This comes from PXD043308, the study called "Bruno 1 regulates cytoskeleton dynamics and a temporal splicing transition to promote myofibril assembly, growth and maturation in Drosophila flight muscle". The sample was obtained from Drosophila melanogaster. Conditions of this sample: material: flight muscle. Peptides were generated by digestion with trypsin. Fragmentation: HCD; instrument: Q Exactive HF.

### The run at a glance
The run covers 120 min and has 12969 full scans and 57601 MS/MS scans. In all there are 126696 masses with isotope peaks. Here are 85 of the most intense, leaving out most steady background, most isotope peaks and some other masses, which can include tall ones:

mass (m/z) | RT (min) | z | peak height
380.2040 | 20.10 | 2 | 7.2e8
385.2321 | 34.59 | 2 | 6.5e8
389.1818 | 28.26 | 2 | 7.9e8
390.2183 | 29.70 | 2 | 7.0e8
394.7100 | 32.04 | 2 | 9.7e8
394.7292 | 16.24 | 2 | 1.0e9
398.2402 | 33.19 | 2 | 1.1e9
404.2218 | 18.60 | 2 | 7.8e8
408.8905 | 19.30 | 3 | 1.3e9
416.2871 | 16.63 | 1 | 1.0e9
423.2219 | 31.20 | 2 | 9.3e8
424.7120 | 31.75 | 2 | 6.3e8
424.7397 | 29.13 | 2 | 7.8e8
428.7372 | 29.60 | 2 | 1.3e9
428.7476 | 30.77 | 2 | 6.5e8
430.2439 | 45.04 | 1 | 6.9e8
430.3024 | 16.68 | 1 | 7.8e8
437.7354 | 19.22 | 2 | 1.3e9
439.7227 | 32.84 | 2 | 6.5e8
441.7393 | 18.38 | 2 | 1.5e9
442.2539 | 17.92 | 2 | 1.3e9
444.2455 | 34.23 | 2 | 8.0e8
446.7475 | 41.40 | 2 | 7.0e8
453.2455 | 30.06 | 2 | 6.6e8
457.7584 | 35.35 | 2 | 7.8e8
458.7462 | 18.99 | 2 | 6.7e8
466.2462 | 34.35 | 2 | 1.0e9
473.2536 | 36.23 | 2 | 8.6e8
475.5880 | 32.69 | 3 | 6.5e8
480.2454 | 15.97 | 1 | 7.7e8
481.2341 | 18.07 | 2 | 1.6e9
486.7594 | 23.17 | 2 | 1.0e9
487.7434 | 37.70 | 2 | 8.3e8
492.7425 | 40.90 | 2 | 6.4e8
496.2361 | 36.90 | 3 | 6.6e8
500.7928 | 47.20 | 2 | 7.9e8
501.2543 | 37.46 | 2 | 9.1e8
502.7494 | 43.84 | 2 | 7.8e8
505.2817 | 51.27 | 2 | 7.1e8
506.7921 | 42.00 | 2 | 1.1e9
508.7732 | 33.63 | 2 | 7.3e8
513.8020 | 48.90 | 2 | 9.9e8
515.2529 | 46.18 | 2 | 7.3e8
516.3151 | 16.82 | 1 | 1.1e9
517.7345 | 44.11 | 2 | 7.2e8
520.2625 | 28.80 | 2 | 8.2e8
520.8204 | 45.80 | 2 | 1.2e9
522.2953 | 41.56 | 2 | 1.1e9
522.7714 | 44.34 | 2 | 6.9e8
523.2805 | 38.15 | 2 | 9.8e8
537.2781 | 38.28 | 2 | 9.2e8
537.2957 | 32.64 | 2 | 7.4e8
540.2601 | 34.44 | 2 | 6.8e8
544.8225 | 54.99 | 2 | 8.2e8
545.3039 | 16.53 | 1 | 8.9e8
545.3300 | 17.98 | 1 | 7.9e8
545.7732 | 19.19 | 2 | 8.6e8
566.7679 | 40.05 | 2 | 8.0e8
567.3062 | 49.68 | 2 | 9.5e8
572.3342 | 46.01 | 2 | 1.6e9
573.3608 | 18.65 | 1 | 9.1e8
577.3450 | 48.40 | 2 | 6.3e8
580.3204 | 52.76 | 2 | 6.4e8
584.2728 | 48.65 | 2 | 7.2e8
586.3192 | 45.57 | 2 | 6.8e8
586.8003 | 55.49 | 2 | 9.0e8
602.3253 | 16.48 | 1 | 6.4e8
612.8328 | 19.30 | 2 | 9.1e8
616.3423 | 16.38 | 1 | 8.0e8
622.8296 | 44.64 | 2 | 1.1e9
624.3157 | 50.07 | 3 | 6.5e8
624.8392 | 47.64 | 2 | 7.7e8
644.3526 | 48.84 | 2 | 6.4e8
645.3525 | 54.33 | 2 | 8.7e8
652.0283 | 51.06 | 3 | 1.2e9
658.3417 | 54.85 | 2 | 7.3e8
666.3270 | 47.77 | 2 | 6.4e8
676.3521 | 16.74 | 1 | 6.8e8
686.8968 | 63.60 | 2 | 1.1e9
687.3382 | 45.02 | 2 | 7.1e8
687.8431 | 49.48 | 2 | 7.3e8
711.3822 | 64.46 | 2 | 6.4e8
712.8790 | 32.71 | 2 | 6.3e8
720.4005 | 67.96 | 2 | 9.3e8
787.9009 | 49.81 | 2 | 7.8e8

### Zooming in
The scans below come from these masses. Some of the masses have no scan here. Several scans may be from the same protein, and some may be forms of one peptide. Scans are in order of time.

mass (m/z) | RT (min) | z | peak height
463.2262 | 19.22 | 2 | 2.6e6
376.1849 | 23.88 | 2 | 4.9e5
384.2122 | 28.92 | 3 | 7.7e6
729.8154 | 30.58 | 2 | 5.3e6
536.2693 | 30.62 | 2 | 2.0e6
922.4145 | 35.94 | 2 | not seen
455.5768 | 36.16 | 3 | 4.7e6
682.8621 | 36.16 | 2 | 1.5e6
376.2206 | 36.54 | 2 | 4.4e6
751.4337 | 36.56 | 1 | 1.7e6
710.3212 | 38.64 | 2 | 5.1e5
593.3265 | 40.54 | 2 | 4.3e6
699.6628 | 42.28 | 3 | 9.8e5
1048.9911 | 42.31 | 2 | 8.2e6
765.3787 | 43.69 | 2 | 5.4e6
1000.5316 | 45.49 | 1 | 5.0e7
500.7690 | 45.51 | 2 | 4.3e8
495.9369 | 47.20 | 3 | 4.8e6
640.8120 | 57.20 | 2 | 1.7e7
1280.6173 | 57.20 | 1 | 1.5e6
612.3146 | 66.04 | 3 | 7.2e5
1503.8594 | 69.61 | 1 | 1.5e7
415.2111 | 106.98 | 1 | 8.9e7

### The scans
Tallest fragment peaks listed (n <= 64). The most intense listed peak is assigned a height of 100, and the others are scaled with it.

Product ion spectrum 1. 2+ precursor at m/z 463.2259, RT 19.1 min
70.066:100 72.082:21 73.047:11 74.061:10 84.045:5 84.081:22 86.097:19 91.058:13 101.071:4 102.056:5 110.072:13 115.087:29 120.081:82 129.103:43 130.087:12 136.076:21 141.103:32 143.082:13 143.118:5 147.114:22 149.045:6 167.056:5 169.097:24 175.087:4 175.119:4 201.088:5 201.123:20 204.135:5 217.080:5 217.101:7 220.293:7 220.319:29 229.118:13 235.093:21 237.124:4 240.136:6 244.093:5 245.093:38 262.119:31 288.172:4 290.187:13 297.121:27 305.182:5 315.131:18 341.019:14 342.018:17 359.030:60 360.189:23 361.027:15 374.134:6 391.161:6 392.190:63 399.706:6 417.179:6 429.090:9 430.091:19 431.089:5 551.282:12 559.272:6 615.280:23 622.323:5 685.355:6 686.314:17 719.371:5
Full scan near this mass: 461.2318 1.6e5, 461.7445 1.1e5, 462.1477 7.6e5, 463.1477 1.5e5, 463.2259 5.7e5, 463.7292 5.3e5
Matched peaks:
- 147.114: y1
- 204.135: y2
- 305.182: y3
- 615.280: y5
- 686.314: y6
- 392.190: y7++
- 143.082: b2
- 240.136: b3
- 129.103: y1-H2O
- 130.087: y1-NH3
- 551.282: y5-CH4SO
- 622.323: y6-CH4SO
- 719.371: y7-CH4SO
- 360.189: y7-CH4SO++
- 115.087: a2
- 70.066: imm. P
- 74.061: imm. T
- 84.081: imm. K-NH3
- 136.076: imm. Y
Putative peptide: AAPAYM(ox)TGK
Confidence in the match: 0.99
Source protein: Hydroxysteroid dehydrogenase-like protein 2 (Hsdl2, Q9VB10)

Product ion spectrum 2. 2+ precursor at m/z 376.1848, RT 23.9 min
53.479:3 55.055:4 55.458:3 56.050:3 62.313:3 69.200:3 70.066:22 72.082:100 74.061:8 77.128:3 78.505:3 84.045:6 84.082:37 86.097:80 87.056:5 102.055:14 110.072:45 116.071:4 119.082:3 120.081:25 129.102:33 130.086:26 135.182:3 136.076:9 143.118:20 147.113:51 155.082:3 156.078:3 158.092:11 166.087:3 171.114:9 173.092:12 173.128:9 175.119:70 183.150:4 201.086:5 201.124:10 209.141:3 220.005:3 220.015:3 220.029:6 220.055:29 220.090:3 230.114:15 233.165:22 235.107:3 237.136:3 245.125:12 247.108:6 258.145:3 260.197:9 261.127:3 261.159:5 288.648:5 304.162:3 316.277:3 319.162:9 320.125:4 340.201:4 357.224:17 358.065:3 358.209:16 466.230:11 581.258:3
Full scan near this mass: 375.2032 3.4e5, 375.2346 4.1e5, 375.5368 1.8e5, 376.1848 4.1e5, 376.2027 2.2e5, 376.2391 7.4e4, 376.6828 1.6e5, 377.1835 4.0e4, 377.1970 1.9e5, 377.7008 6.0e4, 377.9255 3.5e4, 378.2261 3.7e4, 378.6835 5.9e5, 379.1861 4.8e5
Matched peaks:
- 147.113: y1
- 319.162: y3
- 466.230: y4
- 581.258: y5
- 171.114: b2
- 129.102: y1-H2O
- 130.086: y1-NH3
- 143.118: a2
- 258.145: a3
- 320.125: internal DFG
- 72.082: imm. V
- 84.082: imm. K-NH3
- 120.081: imm. F
Putative peptide: VADFGDK
Confidence in the match: 0.90
Source protein: Dynein heavy chain, cytoplasmic (Dhc64C, P37276)

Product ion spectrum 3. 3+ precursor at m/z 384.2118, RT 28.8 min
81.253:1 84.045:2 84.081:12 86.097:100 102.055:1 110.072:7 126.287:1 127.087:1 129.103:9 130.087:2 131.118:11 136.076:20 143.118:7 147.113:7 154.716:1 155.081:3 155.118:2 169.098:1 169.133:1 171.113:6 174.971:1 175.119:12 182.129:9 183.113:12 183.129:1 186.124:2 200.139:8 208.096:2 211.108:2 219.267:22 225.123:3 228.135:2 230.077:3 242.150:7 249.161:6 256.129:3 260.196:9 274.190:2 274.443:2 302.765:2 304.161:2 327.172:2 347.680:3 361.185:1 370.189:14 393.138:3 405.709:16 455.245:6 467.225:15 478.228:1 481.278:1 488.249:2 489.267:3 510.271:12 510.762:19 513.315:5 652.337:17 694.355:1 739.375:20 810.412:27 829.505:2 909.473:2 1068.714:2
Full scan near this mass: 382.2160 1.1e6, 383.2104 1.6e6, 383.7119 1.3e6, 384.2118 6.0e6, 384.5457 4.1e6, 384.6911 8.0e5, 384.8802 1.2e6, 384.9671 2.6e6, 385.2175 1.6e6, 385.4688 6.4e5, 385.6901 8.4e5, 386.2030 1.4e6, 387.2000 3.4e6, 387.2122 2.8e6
Matched peaks:
- 175.119: y1
- 304.161: y2
- 467.225: y3
- 652.337: y4
- 739.375: y5
- 370.189: y5++
- 810.412: y6
- 405.709: y6++
- 909.473: y7
- 455.245: y7++
- 242.150: b2
- 361.185: y5-H2O++
- 510.271: y8-H2O++
- 510.762: y8-NH3++
- 225.123: b2-NH3
- 481.278: b5-H2O
- 143.118: internal VA-CO
- 171.113: internal VA
- 200.139: internal QV-CO
- 228.135: internal QV
- 478.228: internal K(cam)YE
- 84.045: imm. E-H2O
- 86.097: imm. L/I
- 102.055: imm. E
- 136.076: imm. Y
Putative peptide: IQVASK(cam)YER
Confidence in the match: 0.75
Source protein: Troponin T, skeletal muscle (up, P19351), if the peptide is right

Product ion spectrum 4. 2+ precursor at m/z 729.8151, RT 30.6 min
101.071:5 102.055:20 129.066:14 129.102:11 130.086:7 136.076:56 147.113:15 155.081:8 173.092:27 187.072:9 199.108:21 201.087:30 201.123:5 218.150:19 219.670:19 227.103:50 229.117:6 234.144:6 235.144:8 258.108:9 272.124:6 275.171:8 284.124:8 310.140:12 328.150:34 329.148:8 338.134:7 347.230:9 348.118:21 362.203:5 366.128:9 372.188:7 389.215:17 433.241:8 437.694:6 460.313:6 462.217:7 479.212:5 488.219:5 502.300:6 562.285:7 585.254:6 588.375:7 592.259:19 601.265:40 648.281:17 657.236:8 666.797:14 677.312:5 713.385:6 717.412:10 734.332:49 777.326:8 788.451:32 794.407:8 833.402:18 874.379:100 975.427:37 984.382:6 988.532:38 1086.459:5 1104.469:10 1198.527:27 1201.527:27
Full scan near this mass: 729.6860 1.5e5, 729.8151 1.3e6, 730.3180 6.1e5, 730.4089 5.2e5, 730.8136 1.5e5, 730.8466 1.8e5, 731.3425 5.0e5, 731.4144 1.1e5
Matched peaks:
- 147.113: y1
- 218.150: y2
- 462.217: y4
- 648.281: y6
- 777.326: y7
- 874.379: y8
- 437.694: y8++
- 975.427: y9
- 488.219: y9++
- 1104.469: y10
- 1201.527: y11
- 601.265: y11++
- 129.066: b2
- 258.108: b3
- 585.254: b6
- 129.102: y1-H2O
- 130.086: y1-NH3
- 201.123: y2-NH3
- 479.212: y9-H2O++
- 1086.459: y10-H2O
- 592.259: y11-H2O++
- 101.071: a2
- 284.124: internal GEP
- 310.140: internal PET-H2O
- 328.150: internal PET
- 657.236: internal PEGEED
- 102.055: imm. E
Putative peptide: AGEPETPEGEEDAK
Confidence in the match: 0.99
Source protein: Troponin T, skeletal muscle (up, P19351)

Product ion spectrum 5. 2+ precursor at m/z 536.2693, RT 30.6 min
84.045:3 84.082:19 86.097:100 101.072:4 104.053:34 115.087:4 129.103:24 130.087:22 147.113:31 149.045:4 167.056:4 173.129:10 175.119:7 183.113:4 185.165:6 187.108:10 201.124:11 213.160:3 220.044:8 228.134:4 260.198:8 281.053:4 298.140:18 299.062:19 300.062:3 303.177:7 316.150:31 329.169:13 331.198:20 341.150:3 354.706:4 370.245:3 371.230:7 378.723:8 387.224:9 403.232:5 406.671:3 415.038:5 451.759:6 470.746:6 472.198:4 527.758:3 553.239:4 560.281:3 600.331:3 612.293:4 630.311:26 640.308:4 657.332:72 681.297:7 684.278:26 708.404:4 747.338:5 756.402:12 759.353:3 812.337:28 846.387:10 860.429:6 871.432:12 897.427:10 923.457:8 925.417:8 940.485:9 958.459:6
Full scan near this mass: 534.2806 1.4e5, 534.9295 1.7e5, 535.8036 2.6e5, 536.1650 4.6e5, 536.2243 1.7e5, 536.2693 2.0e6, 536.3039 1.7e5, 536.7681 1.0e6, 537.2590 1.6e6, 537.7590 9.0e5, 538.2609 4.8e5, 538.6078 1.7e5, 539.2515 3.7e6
Matched peaks:
- 175.119: y1
- 303.177: y2
- 560.281: y4
- 657.332: y5
- 329.169: y5++
- 756.402: y6
- 871.432: y7
- 958.459: y8
- 201.124: b2
- 316.150: b3
- 897.427: b8
- 640.308: y5-NH3
- 183.113: b2-H2O
- 298.140: b3-H2O
- 173.129: a2
- 527.758: p-NH3++
- 84.045: imm. E-H2O
- 86.097: imm. L/I
- 101.072: imm. Q
Putative peptide: LSDVPQEQR
Confidence in the match: 0.90
Source protein: Innexin inx1 (ogre, P27716)

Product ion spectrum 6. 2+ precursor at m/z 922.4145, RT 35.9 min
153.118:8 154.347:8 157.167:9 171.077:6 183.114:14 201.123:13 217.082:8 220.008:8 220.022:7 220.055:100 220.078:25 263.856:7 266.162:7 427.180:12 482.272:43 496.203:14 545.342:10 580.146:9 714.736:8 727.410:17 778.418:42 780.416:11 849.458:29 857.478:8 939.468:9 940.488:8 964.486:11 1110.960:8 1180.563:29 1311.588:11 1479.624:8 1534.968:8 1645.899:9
Matched peaks:
- 482.272: y4
- 778.418: y7
- 849.458: y8
- 964.486: y9
- 1180.563: y11
- 1311.588: y12
- 266.162: y2-H2O
- 427.180: b4-H2O
- 201.123: a2
Putative peptide: EVDTSMDTDAPAQPTHK selected as M+1
Confidence in the match: 0.90
Source protein: Dynein heavy chain, cytoplasmic (Dhc64C, P37276)

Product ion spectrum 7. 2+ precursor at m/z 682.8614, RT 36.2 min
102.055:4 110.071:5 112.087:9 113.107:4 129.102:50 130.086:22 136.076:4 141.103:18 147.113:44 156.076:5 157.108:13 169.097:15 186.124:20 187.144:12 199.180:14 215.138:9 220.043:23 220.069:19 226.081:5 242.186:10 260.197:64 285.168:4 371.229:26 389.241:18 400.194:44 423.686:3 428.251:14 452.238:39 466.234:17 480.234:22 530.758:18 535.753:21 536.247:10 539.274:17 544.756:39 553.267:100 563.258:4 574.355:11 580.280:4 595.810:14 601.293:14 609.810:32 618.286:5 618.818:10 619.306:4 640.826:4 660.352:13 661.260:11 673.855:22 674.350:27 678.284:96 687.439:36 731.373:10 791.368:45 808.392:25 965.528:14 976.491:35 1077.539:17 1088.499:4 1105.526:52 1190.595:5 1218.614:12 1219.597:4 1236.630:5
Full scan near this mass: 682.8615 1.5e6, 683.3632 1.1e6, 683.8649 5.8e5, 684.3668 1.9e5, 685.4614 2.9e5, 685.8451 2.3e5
Matched peaks:
- 147.113: y1
- 260.197: y2
- 389.241: y3
- 574.355: y4
- 687.439: y5
- 965.528: y7
- 285.168: b2
- 400.194: b3
- 563.258: b4
- 678.284: b5
- 791.368: b6
- 976.491: b7
- 1105.526: b8
- 553.267: b8++
- 1218.614: b9
- 609.810: b9++
- 129.102: y1-H2O
- 130.086: y1-NH3
- 242.186: y2-H2O
- 371.229: y3-H2O
- 1190.595: y9-H2O
- 595.810: y9-H2O++
- 661.260: b5-NH3
- 480.234: b7-NH3++
- 1088.499: b8-NH3
- 544.756: b8-NH3++
- 601.293: b9-NH3++
- 1077.539: a8
- 673.855: p-H2O++
- 674.350: p-NH3++
- 428.251: internal LK(cam)E
- 102.055: imm. E
- 112.087: imm. R-NH3
- 136.076: imm. Y
Putative peptide: RQDYDLK(cam)ELK
Confidence in the match: 0.90
Source protein: Troponin T, skeletal muscle (up, P19351)

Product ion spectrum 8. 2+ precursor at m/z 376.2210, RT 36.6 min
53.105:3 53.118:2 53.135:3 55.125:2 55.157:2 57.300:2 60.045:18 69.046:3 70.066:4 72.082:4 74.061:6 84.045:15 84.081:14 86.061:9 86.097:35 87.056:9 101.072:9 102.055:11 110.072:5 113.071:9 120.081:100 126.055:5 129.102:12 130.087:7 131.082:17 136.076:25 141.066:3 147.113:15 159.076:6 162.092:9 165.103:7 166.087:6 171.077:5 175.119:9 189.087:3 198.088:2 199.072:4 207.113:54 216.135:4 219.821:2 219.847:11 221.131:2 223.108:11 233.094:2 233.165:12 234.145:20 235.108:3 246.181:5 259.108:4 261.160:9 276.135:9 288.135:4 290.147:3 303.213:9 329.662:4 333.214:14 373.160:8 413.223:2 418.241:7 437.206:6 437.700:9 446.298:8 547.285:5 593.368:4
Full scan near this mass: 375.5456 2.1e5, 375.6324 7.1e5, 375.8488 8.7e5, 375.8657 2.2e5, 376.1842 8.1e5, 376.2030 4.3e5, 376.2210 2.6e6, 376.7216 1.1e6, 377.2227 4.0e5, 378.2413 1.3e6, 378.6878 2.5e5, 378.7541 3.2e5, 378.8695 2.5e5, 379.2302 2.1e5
Matched peaks:
- 147.113: y1
- 234.145: y2
- 333.214: y3
- 446.298: y4
- 593.368: y5
- 159.076: b2
- 129.102: y1-H2O
- 130.087: y1-NH3
- 216.135: y2-H2O
- 141.066: b2-H2O
- 288.135: b3-H2O
- 131.082: a2
- 60.045: imm. S
- 72.082: imm. V
- 74.061: imm. T
- 84.081: imm. K-NH3
- 86.097: imm. L/I
- 120.081: imm. F
Putative peptide: GTFLVSK
Confidence in the match: 0.95
Source protein: Hydroxysteroid dehydrogenase-like protein 2 (Hsdl2, Q9VB10)

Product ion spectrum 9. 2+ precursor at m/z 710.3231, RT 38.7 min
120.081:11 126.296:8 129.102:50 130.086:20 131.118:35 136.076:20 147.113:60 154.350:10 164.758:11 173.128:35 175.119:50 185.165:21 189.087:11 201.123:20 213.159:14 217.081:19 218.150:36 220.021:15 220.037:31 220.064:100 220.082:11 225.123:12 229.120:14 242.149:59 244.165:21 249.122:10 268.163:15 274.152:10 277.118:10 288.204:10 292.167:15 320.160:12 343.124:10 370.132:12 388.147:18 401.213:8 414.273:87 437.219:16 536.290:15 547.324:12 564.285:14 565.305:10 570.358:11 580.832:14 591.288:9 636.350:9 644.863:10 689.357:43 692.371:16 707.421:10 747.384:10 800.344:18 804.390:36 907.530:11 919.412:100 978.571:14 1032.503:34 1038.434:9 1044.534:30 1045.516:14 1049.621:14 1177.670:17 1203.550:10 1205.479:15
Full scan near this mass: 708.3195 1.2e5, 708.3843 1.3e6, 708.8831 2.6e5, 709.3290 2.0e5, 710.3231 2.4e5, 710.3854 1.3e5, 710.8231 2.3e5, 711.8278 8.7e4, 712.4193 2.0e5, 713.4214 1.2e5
Matched peaks:
- 175.119: y1
- 288.204: y2
- 689.357: y6
- 804.390: y7
- 919.412: y8
- 1032.503: y9
- 1203.550: y11
- 217.081: b2
- 388.147: b4
- 370.132: b4-H2O
- 189.087: a2
Putative peptide: TDGNIDDANSELR
Confidence in the match: 0.99
Source protein: Voltage-dependent calcium channel type D subunit alpha-1 (Ca-alpha1D, Q24270)
Another precursor seems to contribute: IQQAASLHGVPVAK [z=2] - y1 147.113, y2 218.150, b2 242.149, y4 414.273, y6 570.358, y7 707.421, y10 978.571, y12 1177.670

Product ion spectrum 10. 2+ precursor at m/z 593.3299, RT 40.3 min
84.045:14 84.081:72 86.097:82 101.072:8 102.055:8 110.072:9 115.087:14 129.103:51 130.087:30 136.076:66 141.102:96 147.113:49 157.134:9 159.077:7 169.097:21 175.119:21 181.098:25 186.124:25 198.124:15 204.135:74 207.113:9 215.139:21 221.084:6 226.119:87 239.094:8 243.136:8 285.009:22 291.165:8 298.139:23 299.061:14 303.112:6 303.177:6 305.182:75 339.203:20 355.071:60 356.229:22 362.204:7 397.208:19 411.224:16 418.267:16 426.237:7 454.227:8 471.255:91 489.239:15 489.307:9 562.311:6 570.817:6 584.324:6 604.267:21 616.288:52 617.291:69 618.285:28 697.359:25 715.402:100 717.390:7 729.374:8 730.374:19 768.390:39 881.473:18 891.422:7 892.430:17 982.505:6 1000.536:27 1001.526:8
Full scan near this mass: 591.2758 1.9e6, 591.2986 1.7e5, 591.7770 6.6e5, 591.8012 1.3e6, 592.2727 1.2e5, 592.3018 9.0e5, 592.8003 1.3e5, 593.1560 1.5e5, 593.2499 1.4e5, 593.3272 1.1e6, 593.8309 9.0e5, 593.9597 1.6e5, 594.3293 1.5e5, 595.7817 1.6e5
Matched peaks:
- 147.113: y1
- 204.135: y2
- 305.182: y3
- 418.267: y4
- 489.307: y5
- 715.402: y7
- 1000.536: y10
- 356.229: b3
- 471.255: b4
- 697.359: b6
- 768.390: b7
- 881.473: b8
- 129.103: y1-H2O
- 130.087: y1-NH3
- 186.124: y2-H2O
- 226.119: b2-NH3
- 339.203: b3-NH3
- 454.227: b4-NH3
- 584.324: p-H2O++
- 159.077: internal TG
- 215.139: internal LT
- 298.139: internal PEA
- 411.224: internal PEAL
- 84.045: imm. E-H2O
- 84.081: imm. K-NH3
- 86.097: imm. L/I
- 102.055: imm. E
Putative peptide: K(cam)GLDPEALTGK
Confidence in the match: 0.70
Source protein: Troponin T, skeletal muscle (up, P19351), if the peptide is right

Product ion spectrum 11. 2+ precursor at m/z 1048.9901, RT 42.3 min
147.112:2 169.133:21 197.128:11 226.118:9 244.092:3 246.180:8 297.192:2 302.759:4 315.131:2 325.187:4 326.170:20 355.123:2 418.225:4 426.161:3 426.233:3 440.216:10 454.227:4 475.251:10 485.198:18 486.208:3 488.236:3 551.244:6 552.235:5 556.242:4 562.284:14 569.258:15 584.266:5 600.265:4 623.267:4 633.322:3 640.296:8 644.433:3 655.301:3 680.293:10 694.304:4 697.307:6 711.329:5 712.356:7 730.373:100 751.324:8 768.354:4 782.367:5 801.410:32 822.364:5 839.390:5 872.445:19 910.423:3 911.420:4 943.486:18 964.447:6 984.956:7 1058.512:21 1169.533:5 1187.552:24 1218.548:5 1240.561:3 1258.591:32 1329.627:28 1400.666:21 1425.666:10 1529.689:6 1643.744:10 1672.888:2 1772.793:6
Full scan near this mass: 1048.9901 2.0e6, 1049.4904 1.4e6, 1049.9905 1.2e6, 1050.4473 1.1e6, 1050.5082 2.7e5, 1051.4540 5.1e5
Matched peaks:
- 147.112: y1
- 246.180: y2
- 418.225: y4
- 475.251: y5
- 562.284: y6
- 633.322: y7
- 730.373: y8
- 801.410: y9
- 872.445: y10
- 943.486: y11
- 1058.512: y12
- 1187.552: y13
- 1258.591: y14
- 1329.627: y15
- 1400.666: y16
- 1529.689: y17
- 1643.744: y18
- 1772.793: y19
- 984.956: y21++
- 226.118: b3
- 325.187: b4
- 454.227: b5
- 697.307: b7
- 768.354: b8
- 839.390: b9
- 910.423: b10
- 712.356: y8-H2O
- 1169.533: y13-H2O
- 551.244: b6-NH3
- 680.293: b7-NH3
- 751.324: b8-NH3
- 297.192: a4
- 426.233: a5
- 169.133: internal PV-CO
- 197.128: internal PV
- 244.092: internal EN
- 315.131: internal NEA
- 326.170: internal PVE
- 440.216: internal PVEN
- 485.198: internal PASGGD
- 569.258: internal PVENE
- 640.296: internal PVENEA
Putative peptide: GAPVENEAAAEDAAAPASGGDVK
Confidence in the match: 0.99
Source protein: Hydroxysteroid dehydrogenase-like protein 2 (Hsdl2, Q9VB10)

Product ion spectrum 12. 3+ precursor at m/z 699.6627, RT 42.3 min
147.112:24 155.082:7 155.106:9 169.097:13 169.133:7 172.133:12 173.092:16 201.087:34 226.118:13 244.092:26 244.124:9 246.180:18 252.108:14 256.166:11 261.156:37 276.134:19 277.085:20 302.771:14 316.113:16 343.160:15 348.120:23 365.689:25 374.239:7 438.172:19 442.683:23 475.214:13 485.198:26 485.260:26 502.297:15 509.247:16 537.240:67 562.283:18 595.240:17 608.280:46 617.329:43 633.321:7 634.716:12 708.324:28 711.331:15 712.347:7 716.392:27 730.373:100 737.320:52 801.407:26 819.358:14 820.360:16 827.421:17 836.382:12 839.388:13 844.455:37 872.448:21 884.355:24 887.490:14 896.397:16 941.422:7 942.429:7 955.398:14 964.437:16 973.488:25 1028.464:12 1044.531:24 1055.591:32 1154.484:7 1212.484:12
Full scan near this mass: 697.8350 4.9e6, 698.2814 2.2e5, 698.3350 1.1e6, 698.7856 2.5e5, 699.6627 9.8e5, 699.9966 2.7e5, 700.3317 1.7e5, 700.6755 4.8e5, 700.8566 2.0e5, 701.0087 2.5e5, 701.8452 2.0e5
Same neutral mass as scan 11, in a different charge state and at about the same time. Recurring here: that scan's b9, y1, y2, y6, y7, y8, y9 and y10.
Matched peaks:
- 147.112: y1
- 246.180: y2
- 562.283: y6
- 633.321: y7
- 730.373: y8
- 365.689: y8++
- 801.407: y9
- 872.448: y10
- 226.118: b3
- 839.388: b9
- 1154.484: b12
- 316.113: internal AED
- 343.160: internal VEN
- 485.198: internal PASGGD
Putative peptide: GAPVENEAAAEDAAAPASGGDVK
Confidence in the match: 0.90
Source protein: Hydroxysteroid dehydrogenase-like protein 2 (Hsdl2, Q9VB10)

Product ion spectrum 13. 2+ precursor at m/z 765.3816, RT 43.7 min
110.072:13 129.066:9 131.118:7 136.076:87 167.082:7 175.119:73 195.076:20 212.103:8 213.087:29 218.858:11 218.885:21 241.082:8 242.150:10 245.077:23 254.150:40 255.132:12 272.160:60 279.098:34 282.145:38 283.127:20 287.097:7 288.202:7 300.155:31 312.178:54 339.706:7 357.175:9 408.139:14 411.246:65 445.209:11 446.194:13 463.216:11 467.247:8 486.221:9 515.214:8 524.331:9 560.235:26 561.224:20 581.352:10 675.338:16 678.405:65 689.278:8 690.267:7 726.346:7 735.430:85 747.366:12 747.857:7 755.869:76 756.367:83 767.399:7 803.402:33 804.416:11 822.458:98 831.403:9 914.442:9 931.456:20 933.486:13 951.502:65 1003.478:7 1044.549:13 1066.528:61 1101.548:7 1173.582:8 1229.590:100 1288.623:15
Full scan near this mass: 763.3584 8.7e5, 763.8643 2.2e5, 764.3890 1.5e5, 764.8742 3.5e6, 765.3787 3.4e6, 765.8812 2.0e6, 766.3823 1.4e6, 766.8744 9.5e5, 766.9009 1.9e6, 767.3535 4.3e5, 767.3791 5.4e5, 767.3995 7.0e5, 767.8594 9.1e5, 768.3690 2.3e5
Matched peaks:
- 175.119: y1
- 288.202: y2
- 675.338: y7
- 803.402: y9
- 931.456: y10
- 1044.549: y11
- 1173.582: y12
- 1288.623: y13
- 242.150: b2
- 357.175: b3
- 486.221: b4
- 914.442: y10-NH3
- 756.367: p-H2O++
Putative peptide: LQDELQGAGSGGELR
Confidence in the match: 0.99
Source protein: Voltage-dependent calcium channel type D subunit alpha-1 (Ca-alpha1D, Q24270)

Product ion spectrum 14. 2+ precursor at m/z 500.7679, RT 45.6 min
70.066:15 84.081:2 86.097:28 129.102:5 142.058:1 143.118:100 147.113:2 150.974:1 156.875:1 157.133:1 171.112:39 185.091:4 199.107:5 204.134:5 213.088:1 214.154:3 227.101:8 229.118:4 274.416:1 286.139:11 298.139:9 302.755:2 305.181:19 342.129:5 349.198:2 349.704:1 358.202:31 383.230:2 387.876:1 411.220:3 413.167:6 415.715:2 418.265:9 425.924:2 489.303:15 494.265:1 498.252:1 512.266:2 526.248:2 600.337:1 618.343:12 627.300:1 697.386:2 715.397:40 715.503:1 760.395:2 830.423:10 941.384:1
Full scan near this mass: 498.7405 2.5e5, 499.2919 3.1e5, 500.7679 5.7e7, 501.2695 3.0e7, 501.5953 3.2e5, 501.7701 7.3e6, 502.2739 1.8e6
Matched peaks:
- 147.113: y1
- 204.134: y2
- 305.181: y3
- 418.265: y4
- 489.303: y5
- 618.343: y6
- 715.397: y7
- 358.202: y7++
- 830.423: y8
- 415.715: y8++
- 171.112: b2
- 286.139: b3
- 129.102: y1-H2O
- 600.337: y6-H2O
- 697.386: y7-H2O
- 349.198: y7-H2O++
- 143.118: a2
- 185.091: internal DP-CO
- 199.107: internal PE-CO
- 213.088: internal DP
- 227.101: internal PE
- 229.118: internal LD
- 298.139: internal PEA
- 342.129: internal DPE
- 411.220: internal PEAL
- 413.167: internal DPEA
- 512.266: internal PEALT
- 70.066: imm. P
- 84.081: imm. K-NH3
- 86.097: imm. L/I
Putative peptide: GLDPEALTGK
Confidence in the match: 0.99
Source protein: Troponin T, skeletal muscle (up, P19351)

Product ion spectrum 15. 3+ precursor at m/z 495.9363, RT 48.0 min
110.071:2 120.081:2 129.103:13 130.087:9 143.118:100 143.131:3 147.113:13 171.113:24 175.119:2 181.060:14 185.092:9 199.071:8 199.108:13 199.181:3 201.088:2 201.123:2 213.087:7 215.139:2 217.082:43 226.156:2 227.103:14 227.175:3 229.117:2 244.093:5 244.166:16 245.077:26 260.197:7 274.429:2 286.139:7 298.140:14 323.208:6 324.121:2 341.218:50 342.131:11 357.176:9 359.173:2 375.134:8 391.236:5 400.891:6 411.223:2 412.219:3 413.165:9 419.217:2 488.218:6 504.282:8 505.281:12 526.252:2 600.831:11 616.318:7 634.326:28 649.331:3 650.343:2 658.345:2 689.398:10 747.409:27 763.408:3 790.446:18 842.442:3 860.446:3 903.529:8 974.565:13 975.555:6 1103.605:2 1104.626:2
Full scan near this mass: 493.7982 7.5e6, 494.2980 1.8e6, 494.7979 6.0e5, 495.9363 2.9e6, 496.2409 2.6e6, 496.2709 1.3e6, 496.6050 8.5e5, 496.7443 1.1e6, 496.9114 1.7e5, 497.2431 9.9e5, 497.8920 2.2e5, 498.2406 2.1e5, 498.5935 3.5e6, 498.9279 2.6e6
Against scan 14, the neutral mass is about 485.27 Da heavier. Shared peaks include that scan's b2, b3 and y1. Shifted by that mass: scan 14's y2 to 689.398 (y6 here), y3 to 790.446 (y7 here), y4 to 903.529 (y8 here), y5 to 974.565 (y9 here), y6 to 1103.605 (y10 here).
Matched peaks:
- 147.113: y1
- 244.166: y2
- 341.218: y3
- 504.282: y4
- 689.398: y6
- 790.446: y7
- 903.529: y8
- 974.565: y9
- 1103.605: y10
- 600.831: y11++
- 400.891: y11+++
- 658.345: y12++
- 171.113: b2
- 286.139: b3
- 129.103: y1-H2O
- 130.087: y1-NH3
- 226.156: y2-H2O
- 323.208: y3-H2O
- 143.118: a2
- 185.092: internal DP-CO
- 199.108: internal PE-CO
- 201.088: internal EA
- 201.123: internal LD-CO
- 213.087: internal DP
- 215.139: internal LT
- 227.103: internal PE
- 229.117: internal LD
- 298.140: internal PEA
- 324.121: internal DPE-H2O
- 342.131: internal DPE
- 411.223: internal PEAL
- 413.165: internal DPEA
Putative peptide: GLDPEALTGKYPPK
Confidence in the match: 0.99
Source protein: Troponin T, skeletal muscle (up, P19351)
Another precursor seems to contribute: DEIENMIK [z=2] - b2 245.077, y2 260.197, y3 391.236, y4 505.281, y5 634.326, y6 747.409

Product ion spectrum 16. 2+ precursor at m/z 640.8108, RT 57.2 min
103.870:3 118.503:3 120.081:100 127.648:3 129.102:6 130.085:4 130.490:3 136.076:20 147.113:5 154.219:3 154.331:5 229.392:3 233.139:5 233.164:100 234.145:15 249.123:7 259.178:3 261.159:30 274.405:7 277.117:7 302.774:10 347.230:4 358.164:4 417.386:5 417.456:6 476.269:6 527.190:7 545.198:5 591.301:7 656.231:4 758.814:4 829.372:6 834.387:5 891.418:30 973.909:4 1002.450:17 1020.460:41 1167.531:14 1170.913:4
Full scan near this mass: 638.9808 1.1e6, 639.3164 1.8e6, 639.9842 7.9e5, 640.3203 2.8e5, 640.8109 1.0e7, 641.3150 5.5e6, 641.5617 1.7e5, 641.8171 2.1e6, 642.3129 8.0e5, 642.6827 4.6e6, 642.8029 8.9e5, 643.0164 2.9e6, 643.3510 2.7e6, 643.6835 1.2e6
Matched peaks:
- 147.113: y1
- 234.145: y2
- 347.230: y3
- 476.269: y4
- 591.301: y5
- 891.418: y8
- 1020.460: y9
- 1167.531: y10
- 261.159: b2
- 129.102: y1-H2O
- 130.085: y1-NH3
- 1002.450: y9-H2O
- 233.164: a2
- 249.123: internal FE-CO
- 277.117: internal FE
- 120.081: imm. F
Putative peptide: LFEGGWDEISK
Confidence in the match: 0.99
Source protein: Troponin T, skeletal muscle (up, P19351)

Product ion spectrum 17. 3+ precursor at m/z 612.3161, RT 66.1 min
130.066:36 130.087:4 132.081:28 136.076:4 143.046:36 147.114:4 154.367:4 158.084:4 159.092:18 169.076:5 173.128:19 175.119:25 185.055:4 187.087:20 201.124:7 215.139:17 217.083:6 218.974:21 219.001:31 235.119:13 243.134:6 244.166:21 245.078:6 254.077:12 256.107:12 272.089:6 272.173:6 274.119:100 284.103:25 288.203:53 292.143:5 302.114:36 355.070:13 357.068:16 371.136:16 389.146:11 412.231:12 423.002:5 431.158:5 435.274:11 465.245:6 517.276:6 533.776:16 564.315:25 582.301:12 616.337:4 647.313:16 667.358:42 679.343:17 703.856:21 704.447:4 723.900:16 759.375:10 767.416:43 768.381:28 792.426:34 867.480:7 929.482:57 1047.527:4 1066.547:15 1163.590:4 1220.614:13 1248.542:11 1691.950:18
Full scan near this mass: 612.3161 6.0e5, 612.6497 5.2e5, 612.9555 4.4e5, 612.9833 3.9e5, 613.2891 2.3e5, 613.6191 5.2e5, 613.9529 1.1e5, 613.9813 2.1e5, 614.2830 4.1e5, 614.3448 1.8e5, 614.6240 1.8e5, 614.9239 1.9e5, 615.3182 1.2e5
Matched peaks:
- 175.119: y1
- 288.203: y2
- 435.274: y3
- 564.315: y4
- 679.343: y5
- 792.426: y6
- 929.482: y7
- 465.245: y7++
- 1066.547: y8
- 533.776: y8++
- 1163.590: y9
- 582.301: y9++
- 1220.614: y10
- 667.358: y11++
- 723.900: y12++
- 767.416: y13++
- 302.114: b2
- 389.146: b3
- 284.103: b2-H2O
- 371.136: b3-H2O
- 274.119: a2
- 173.128: internal SI-CO
- 201.124: internal SI
- 217.083: internal DE-CO
- 235.119: internal PH
- 245.078: internal DE
- 292.143: internal GPH
- 159.092: imm. W
Putative peptide: DWSILGPHHLDEFIR
Confidence in the match: 0.99
Source protein: Voltage-dependent calcium channel type D subunit alpha-1 (Ca-alpha1D, Q24270)

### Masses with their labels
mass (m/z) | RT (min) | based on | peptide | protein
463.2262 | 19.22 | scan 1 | AAPAYM(ox)TGK | Hsdl2
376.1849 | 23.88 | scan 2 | VADFGDK | Dhc64C
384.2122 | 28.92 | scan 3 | IQVASK(cam)YER (uncertain) | up, if the peptide is right
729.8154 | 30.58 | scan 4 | AGEPETPEGEEDAK | up
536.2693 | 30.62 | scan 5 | LSDVPQEQR | ogre
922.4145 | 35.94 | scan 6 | EVDTSMDTDAPAQPTHK selected as M+1 | Dhc64C
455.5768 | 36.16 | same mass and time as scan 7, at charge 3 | RQDYDLK(cam)ELK | up
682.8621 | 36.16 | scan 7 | RQDYDLK(cam)ELK | up
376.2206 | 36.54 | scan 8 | GTFLVSK | Hsdl2
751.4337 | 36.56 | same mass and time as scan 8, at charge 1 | GTFLVSK | Hsdl2
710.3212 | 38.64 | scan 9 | TDGNIDDANSELR | Ca-alpha1D
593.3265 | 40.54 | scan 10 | K(cam)GLDPEALTGK (uncertain) | up, if the peptide is right
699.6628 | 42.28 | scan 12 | GAPVENEAAAEDAAAPASGGDVK | Hsdl2
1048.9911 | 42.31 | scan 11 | GAPVENEAAAEDAAAPASGGDVK | Hsdl2
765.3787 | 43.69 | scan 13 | LQDELQGAGSGGELR | Ca-alpha1D
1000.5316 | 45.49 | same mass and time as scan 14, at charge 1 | GLDPEALTGK | up
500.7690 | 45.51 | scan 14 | GLDPEALTGK | up
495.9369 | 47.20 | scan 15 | GLDPEALTGKYPPK | up
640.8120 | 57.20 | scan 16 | LFEGGWDEISK | up
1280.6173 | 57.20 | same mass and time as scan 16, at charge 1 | LFEGGWDEISK | up
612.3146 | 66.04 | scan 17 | DWSILGPHHLDEFIR | Ca-alpha1D
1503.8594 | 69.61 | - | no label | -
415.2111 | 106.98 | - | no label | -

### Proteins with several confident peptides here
- Scans 1, 8, 11 and 12: 3 peptides of Hydroxysteroid dehydrogenase-like protein 2 (Hsdl2, Q9VB10). These scans cover residues 127-133, 281-303 and 380-388 of its 412 residues.
- Scans 2 and 6: 2 peptides of Dynein heavy chain, cytoplasmic (Dhc64C, P37276). These scans cover residues 229-235 and 926-942 of its 4639 residues.
- Scans 4, 7, 14, 15 and 16: 5 peptides of Troponin T, skeletal muscle (up, P19351). These scans cover residues 224-233, 248-261, 283-293 and 327-340 of its 397 residues. Scans 3 and 10 may belong here too.
- Scans 9, 13 and 17: 3 peptides of Voltage-dependent calcium channel type D subunit alpha-1 (Ca-alpha1D, Q24270). These scans cover residues 1935-1949, 2024-2036 and 2232-2246 of its 2516 residues.